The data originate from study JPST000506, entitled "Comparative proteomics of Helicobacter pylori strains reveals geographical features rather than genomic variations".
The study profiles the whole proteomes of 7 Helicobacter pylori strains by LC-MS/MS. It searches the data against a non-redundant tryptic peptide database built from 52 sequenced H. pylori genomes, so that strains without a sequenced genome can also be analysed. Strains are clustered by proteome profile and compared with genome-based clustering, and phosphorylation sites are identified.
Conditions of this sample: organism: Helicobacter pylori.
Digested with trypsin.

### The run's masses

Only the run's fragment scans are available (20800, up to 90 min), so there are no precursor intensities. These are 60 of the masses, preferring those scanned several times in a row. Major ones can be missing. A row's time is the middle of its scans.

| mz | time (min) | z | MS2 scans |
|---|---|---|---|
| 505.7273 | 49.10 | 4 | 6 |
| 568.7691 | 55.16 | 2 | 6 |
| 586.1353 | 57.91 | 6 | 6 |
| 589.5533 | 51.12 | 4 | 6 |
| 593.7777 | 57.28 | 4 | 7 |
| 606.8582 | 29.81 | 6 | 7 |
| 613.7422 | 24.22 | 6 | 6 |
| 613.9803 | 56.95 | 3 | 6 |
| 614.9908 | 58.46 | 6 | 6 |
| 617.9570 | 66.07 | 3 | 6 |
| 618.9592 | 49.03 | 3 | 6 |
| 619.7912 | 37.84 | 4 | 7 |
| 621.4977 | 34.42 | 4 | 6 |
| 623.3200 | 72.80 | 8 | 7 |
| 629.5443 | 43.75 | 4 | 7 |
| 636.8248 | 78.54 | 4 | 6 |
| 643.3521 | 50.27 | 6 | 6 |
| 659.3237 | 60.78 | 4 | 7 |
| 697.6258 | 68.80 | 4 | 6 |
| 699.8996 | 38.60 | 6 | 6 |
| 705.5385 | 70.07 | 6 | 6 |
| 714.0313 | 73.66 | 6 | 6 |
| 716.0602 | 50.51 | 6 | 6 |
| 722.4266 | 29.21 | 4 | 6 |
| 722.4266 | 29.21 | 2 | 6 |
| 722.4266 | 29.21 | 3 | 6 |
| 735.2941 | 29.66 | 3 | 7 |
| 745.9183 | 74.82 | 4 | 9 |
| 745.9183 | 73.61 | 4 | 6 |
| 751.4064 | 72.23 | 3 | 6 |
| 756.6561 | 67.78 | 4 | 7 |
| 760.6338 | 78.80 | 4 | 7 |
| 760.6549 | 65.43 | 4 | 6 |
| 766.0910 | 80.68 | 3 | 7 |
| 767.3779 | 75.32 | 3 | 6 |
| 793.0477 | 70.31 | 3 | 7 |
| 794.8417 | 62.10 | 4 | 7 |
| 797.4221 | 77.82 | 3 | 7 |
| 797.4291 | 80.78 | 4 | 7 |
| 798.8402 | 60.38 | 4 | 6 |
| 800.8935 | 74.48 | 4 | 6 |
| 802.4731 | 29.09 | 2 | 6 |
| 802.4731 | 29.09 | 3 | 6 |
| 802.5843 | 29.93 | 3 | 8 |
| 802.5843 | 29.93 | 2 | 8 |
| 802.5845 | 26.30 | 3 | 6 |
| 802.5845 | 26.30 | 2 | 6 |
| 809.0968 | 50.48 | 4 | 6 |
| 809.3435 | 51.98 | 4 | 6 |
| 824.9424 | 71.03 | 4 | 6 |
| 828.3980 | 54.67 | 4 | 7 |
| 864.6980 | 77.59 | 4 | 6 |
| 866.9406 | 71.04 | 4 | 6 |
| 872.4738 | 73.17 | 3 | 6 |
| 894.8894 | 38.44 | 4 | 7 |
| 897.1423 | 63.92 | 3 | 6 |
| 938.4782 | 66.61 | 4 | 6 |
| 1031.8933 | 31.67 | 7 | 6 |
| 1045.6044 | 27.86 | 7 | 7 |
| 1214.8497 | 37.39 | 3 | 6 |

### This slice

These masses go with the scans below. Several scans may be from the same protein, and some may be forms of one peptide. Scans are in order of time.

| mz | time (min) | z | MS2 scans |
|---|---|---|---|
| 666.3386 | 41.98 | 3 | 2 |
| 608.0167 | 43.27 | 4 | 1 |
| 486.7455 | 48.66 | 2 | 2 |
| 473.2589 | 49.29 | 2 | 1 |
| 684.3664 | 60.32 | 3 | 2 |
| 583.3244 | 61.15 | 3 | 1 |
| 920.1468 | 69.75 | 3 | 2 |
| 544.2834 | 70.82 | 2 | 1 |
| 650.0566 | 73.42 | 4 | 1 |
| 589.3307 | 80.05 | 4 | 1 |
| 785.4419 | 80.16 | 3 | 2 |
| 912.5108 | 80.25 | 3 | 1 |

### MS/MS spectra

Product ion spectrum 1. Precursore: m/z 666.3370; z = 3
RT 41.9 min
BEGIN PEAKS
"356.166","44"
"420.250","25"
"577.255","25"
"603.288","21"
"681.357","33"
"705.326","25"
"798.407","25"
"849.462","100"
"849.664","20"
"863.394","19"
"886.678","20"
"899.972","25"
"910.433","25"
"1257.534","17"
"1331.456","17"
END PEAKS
Labelled peaks: y7 = 681.357 | y9 = 849.462
Candidates:
1. SGSTPLGASTSTTPAGSVSFGK - tentative, 60%
Source protein: PorB subunit of pyruvate:flavodoxin oxidoreductase (porB, O68224), if the peptide is right

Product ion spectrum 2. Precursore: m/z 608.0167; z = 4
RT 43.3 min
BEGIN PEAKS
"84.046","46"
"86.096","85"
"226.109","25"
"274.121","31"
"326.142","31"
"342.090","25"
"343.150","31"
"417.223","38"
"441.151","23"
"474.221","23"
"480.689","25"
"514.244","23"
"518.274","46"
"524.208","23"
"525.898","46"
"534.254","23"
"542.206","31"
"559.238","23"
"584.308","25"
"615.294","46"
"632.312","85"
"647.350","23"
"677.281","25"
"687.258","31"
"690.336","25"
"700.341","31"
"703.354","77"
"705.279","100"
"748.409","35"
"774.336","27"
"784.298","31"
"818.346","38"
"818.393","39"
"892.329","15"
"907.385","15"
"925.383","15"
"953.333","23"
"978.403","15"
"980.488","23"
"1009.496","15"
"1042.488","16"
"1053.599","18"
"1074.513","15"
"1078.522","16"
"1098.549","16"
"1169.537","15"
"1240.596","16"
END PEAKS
Labelled peaks: y4 = 417.223 | y5 = 518.274 | y6 = 632.312 | y7 = 703.354 | b4 = 441.151 | b5 = 542.206 | b6 = 705.279 | b7 = 818.346 | b8 = 978.403 | y6-NH3 = 615.294 | b6-H2O = 687.258 | b8-H2O++ = 480.689 | int. IC[+57.0215] = 274.121 | imm(E-H2O) = 84.046 | imm(L/I) = 86.096
Candidates:
1. GHDMTYIC[+57.0215]LDNENYANTGGQR - fairly confident, 90%
Source protein: PorB subunit of pyruvate:flavodoxin oxidoreductase (porB, O68224)

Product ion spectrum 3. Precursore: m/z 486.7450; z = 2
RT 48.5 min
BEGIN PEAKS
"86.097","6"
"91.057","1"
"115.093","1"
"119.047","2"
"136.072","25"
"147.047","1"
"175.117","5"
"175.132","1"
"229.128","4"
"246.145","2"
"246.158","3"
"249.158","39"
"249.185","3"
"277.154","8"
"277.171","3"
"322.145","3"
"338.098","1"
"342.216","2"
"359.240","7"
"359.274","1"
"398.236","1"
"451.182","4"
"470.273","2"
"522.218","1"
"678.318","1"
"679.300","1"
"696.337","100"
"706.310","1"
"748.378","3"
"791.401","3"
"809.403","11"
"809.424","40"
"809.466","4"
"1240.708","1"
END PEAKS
Labelled peaks: y6 = 696.337 | y7 = 809.424 | b2 = 277.154 | b6 = 679.300 | y6-H2O = 678.318 | y7-H2O = 791.401 | a2 = 249.158 | imm(L/I) = 86.097
Candidates:
1. YLNSSNFK - leaning, 80%
Source protein: Uncharacterized protein (EGW01_07410, A0A3N5CIB8), if the peptide is right

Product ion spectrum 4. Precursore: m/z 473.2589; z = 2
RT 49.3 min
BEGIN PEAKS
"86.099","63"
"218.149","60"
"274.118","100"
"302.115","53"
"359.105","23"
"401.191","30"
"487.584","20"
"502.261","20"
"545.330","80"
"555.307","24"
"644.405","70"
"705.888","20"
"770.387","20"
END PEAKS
Labelled peaks: y2 = 218.149 | y5 = 545.330 | y6 = 644.405 | b2 = 302.115 | a2 = 274.118 | imm(L/I) = 86.099
Candidates:
1. DWVVLDAK - fairly confident, 90%
Source protein: Large ribosomal subunit protein uL13 (rplM, P56038)

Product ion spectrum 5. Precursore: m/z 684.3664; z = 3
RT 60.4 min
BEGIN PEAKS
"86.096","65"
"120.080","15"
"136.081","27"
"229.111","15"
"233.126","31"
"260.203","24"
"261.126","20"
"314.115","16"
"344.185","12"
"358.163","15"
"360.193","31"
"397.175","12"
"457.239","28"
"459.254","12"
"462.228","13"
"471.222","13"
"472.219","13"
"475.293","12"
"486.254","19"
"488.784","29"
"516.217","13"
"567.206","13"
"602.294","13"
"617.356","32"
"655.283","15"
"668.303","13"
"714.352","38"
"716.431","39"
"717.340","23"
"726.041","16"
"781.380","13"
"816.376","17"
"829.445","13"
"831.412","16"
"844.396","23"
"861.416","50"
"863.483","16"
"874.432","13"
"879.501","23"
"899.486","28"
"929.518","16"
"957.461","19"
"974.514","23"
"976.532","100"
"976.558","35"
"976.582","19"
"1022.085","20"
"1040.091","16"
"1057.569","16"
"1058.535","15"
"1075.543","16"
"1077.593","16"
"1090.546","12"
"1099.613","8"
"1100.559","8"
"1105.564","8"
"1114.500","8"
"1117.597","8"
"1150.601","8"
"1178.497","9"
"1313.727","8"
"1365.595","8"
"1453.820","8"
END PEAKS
Labelled peaks: y2 = 260.203 | y5 = 617.356 | y6 = 716.431 | y7 = 879.501 | y8 = 976.532 | y8++ = 488.784 | y9 = 1077.593 | b4 = 472.219 | b6 = 714.352 | b7 = 861.416 | b8 = 974.514 | b9 = 1075.543 | b7-NH3 = 844.396 | b8-NH3 = 957.461 | b9-NH3 = 1058.535 | int. VEE = 358.163 | int. PYV = 360.193 | imm(L/I) = 86.096 | imm(F) = 120.080
Candidates:
1. NNDKIEFLTPYVVEEIK - fairly confident, 90%
Source protein: Thioredoxin reductase (trxB, A0A0L0Q178)

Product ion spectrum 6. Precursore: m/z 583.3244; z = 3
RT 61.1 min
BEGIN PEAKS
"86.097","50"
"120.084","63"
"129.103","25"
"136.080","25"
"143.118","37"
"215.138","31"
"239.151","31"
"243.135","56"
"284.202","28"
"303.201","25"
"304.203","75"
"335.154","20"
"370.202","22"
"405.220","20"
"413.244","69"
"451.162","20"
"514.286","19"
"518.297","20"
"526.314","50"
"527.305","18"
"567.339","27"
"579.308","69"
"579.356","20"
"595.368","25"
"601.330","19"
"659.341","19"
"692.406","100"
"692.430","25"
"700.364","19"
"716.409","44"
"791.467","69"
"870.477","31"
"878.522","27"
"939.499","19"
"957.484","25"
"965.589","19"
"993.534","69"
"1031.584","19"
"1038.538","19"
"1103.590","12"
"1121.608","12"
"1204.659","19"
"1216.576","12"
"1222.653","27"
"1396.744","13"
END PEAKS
Labelled peaks: y3 = 303.201 | y5 = 579.308 | y6 = 692.406 | y7 = 791.467 | y9 = 993.534 | y10 = 1121.608 | y11 = 1222.653 | b3 = 284.202 | b4 = 413.244 | b5 = 526.314 | b8 = 870.477 | b9 = 957.484 | y1-H2O = 129.103 | y10-H2O = 1103.590 | b9-H2O = 939.499 | b10-H2O = 1038.538 | a2 = 143.118 | int. IT = 215.138 | int. LE = 243.135 | imm(L/I) = 86.097 | imm(F) = 120.084
Candidates:
1. AVLEITQDSVIFEGVK - confident, 99%
Source protein: GMP synthase [glutamine-hydrolyzing] (guaA, A0AAE7TR21)

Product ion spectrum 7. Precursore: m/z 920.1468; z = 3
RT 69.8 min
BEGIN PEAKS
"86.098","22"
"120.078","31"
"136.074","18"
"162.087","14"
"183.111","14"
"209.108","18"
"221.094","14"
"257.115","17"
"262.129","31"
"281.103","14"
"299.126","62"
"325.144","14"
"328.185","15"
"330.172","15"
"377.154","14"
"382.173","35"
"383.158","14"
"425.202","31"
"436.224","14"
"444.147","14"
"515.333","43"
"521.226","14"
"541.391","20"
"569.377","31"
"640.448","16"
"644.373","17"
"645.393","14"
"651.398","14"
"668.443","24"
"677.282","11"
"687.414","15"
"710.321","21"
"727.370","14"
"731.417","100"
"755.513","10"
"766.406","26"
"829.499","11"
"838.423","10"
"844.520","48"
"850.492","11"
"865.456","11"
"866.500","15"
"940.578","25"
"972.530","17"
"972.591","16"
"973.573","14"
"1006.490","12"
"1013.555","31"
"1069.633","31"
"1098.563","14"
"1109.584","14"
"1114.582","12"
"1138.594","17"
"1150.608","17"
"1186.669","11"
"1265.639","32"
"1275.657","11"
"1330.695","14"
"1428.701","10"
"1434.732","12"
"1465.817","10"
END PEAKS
Labelled peaks: y3 = 425.202 | y6 = 766.406 | y7 = 865.456 | y10 = 1150.608 | y11 = 1265.639 | y12 = 1428.701 | b5 = 569.377 | b6 = 668.443 | b12 = 1330.695 | a6 = 640.448 | int. DIV = 328.185 | imm(L/I) = 86.098 | imm(F) = 120.078 | imm(Y) = 136.074
Candidates:
1. RILSVVSGQEFNYDGDIVDLLYDK - fairly confident, 90%
Source protein: Plasmid stabilization protein (HGK51_04210, A0ABD7CD56)

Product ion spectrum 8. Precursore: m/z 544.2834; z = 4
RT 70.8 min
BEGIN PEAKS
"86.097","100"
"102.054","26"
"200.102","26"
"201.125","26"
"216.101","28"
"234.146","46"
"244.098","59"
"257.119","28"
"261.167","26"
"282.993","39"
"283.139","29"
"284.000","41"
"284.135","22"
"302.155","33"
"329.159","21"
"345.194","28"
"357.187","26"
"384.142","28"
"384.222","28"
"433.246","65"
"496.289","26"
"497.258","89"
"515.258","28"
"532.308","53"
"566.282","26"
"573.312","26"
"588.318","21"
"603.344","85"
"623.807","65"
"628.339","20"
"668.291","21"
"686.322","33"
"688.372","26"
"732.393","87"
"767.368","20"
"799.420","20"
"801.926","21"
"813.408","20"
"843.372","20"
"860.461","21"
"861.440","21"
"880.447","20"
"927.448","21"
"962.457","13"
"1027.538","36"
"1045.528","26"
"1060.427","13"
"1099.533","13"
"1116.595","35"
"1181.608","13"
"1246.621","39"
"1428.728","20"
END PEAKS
Labelled peaks: y2 = 234.146 | y4 = 433.246 | y5 = 532.308 | y6 = 603.344 | y7 = 732.393 | y8 = 860.461 | y10 = 1045.528 | b6 = 628.339 | b8 = 813.408 | y11-NH3 = 1099.533 | a2 = 216.101 | int. GMI = 302.155 | imm(L/I) = 86.097 | imm(E) = 102.054
Candidates:
1. NEISAIQGMIANAQEAVAQSK via the M+1 peak - fairly confident, 90%
Source protein: Adhesin-binding fucosylated histo-blood group antigen (babB, Q7WV97)

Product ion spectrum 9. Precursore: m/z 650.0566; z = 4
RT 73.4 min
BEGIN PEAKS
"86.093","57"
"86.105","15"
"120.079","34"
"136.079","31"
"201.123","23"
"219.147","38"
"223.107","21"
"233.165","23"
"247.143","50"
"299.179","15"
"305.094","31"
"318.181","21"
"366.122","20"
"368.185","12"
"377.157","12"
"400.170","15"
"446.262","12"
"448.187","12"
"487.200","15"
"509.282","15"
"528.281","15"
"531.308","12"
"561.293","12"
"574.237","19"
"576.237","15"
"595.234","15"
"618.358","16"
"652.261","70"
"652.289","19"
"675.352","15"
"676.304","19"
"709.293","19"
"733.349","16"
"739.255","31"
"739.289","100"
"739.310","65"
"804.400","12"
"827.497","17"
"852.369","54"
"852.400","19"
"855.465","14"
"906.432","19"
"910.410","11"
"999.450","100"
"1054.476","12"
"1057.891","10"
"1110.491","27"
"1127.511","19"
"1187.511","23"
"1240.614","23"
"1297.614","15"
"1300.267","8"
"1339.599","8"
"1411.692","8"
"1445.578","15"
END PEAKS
Labelled peaks: y4 = 595.234 | y5 = 652.261 | y6 = 739.289 | y7 = 852.369 | y8 = 999.450 | y9 = 1127.511 | y11 = 1297.614 | b2 = 247.143 | b3 = 318.181 | b12 = 1187.511 | y9-NH3 = 1110.491 | b6-H2O = 561.293 | b7-H2O = 676.304 | b8-H2O = 733.349 | b11-H2O = 1054.476 | b14-H2O = 1339.599 | a2 = 219.147 | int. IS = 201.123 | int. SGC[+57.0215] = 305.094 | imm(F) = 120.079 | imm(Y) = 136.079
Candidates:
1. FVAFGGDGASYDIGLQFISGC[+57.0215]MER - fairly confident, 90%
Source protein: PorB subunit of pyruvate:flavodoxin oxidoreductase (porB, O68224)

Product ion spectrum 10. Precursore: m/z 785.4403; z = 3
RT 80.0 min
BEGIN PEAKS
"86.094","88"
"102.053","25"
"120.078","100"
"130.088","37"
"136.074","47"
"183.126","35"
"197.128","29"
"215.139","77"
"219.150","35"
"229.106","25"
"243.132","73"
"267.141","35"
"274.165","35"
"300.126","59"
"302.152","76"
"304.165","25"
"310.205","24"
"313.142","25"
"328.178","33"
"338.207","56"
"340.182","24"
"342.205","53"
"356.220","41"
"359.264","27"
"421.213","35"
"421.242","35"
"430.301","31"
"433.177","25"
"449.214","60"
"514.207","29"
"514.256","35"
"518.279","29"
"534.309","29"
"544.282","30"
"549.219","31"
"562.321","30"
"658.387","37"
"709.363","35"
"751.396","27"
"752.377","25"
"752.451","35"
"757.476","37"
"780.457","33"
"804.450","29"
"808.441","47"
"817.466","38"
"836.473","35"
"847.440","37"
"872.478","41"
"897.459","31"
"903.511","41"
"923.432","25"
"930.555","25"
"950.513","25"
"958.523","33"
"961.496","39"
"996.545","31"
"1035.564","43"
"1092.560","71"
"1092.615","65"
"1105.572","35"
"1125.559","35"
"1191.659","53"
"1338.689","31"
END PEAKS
Labelled peaks: y3 = 359.264 | y4 = 430.301 | y6 = 658.387 | y8 = 872.478 | y9 = 1035.564 | y9++ = 518.279 | y10 = 1092.560 | y11 = 1191.659 | y12 = 1338.689 | y17++ = 950.513 | b2 = 243.132 | b3 = 356.220 | b8 = 903.511 | y1-NH3 = 130.088 | b3-H2O = 338.207 | a1 = 102.053 | a2 = 215.139 | int. PGF = 302.152 | int. FVG = 304.165 | int. PGFF = 449.214 | imm(L/I) = 86.094 | imm(F) = 120.078 | imm(Y) = 136.074
Candidates:
1. ELIVPGFFIFVGYDVNNAVLK - confident, 99%
Source protein: Thioredoxin reductase (trxB, A0A0L0Q178)

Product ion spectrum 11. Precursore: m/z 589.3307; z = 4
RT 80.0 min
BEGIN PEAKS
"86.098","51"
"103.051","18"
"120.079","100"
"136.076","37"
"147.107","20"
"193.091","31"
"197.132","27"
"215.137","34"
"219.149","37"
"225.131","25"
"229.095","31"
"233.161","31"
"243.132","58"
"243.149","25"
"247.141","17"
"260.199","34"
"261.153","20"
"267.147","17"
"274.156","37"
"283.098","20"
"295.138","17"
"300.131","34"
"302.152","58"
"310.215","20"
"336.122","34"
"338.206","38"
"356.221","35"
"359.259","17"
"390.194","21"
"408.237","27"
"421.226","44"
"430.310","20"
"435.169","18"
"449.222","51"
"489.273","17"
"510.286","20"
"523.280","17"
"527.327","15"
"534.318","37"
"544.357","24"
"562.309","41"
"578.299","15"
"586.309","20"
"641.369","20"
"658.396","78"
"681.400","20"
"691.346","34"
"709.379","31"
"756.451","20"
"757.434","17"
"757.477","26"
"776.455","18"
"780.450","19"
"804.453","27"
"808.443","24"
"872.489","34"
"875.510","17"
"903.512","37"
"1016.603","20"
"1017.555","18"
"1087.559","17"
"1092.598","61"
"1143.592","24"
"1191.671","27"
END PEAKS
Same neutral mass as scan 10, in a different charge state and at about the same time. Shared peaks include scan 10's b2, b3, b8, y3, y4, y6 and y8.
Labelled peaks: y2 = 260.199 | y3 = 359.259 | y4 = 430.310 | y5 = 544.357 | y6 = 658.396 | y7 = 757.477 | y8 = 872.489 | y10 = 1092.598 | b2 = 243.132 | b3 = 356.221 | b8 = 903.512 | b9 = 1016.603 | y5-NH3 = 527.327 | y6-NH3 = 641.369 | y9-H2O = 1017.555 | b3-H2O = 338.206 | b5-H2O = 534.318 | a2 = 215.137 | a8 = 875.510 | int. NNA = 300.131 | int. PGF = 302.152 | int. IVP = 310.215 | int. GYD = 336.122 | int. PGFF = 449.222 | int. PGFFI = 562.309 | int. PGFFIF = 709.379 | imm(L/I) = 86.098 | imm(F) = 120.079 | imm(Y) = 136.076
Candidates:
1. ELIVPGFFIFVGYDVNNAVLK - fairly confident, 90%
Source protein: Thioredoxin reductase (trxB, A0A0L0Q178)

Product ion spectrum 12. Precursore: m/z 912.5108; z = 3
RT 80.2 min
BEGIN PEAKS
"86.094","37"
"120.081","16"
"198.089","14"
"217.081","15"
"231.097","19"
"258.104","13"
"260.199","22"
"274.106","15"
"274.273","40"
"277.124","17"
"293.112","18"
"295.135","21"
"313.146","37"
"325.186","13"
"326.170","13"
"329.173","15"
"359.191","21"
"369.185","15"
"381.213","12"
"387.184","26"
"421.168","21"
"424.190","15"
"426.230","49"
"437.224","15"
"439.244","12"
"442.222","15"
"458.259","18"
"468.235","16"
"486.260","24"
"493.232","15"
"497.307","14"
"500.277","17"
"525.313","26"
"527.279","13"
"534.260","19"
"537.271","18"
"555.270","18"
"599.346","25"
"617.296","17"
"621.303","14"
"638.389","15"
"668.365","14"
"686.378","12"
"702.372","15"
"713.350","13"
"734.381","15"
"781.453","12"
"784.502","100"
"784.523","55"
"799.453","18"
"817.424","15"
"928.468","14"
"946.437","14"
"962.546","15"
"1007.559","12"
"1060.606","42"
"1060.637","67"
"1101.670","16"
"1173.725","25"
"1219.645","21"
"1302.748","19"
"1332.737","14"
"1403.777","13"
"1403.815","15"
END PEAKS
Labelled peaks: y2 = 260.199 | y7 = 784.502 | y9 = 1060.606 | y11 = 1302.748 | y12 = 1403.777 | b5 = 486.260 | b6 = 599.346 | b7 = 686.378 | b8 = 799.453 | b9 = 962.546 | b11 = 1219.645 | b12 = 1332.737 | b7-H2O = 668.365 | b8-H2O = 781.453 | int. SEG = 274.106 | int. SLYE = 493.232 | int. LYEQ = 534.260 | int. PSQLVL = 638.389 | imm(L/I) = 86.094 | imm(F) = 120.081
Candidates:
1. VSEGIISLYEQLTEIFEPSQLVLK - fairly confident, 90%
Source protein: DEAD-box ATP-dependent RNA helicase RhpA (rhpA, O25029)

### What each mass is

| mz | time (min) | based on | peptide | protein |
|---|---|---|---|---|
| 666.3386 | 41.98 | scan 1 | SGSTPLGASTSTTPAGSVSFGK (uncertain) | porB, if the peptide is right |
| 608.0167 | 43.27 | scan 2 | GHDMTYIC[+57.0215]LDNENYANTGGQR | porB |
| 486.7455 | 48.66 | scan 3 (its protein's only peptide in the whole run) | YLNSSNFK (uncertain) | Uncharacterized protein (A0A3N5CIB8), if the peptide is right (rests on one peptide) |
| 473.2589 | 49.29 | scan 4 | DWVVLDAK | rplM |
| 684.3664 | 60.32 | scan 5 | NNDKIEFLTPYVVEEIK | trxB |
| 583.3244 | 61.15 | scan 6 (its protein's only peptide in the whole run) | AVLEITQDSVIFEGVK | guaA (rests on one peptide) |
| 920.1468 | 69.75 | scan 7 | RILSVVSGQEFNYDGDIVDLLYDK | Plasmid stabilization protein (A0ABD7CD56) |
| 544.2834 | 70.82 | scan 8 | NEISAIQGMIANAQEAVAQSK via the M+1 peak | babB |
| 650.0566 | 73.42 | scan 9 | FVAFGGDGASYDIGLQFISGC[+57.0215]MER | porB |
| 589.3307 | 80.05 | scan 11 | ELIVPGFFIFVGYDVNNAVLK | trxB |
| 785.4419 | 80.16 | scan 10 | ELIVPGFFIFVGYDVNNAVLK | trxB |
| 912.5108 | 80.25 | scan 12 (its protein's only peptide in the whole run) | VSEGIISLYEQLTEIFEPSQLVLK | rhpA (rests on one peptide) |

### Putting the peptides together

- Scans 2 and 9: 2 peptides of PorB subunit of pyruvate:flavodoxin oxidoreductase (porB, O68224). These scans cover residues 105-149 of its 328 residues. Scan 1 may belong here too.
- Scans 5, 10 and 11: 2 peptides of Thioredoxin reductase (trxB, A0A0L0Q178). These scans cover residues 190-206 and 227-247 of its 311 residues.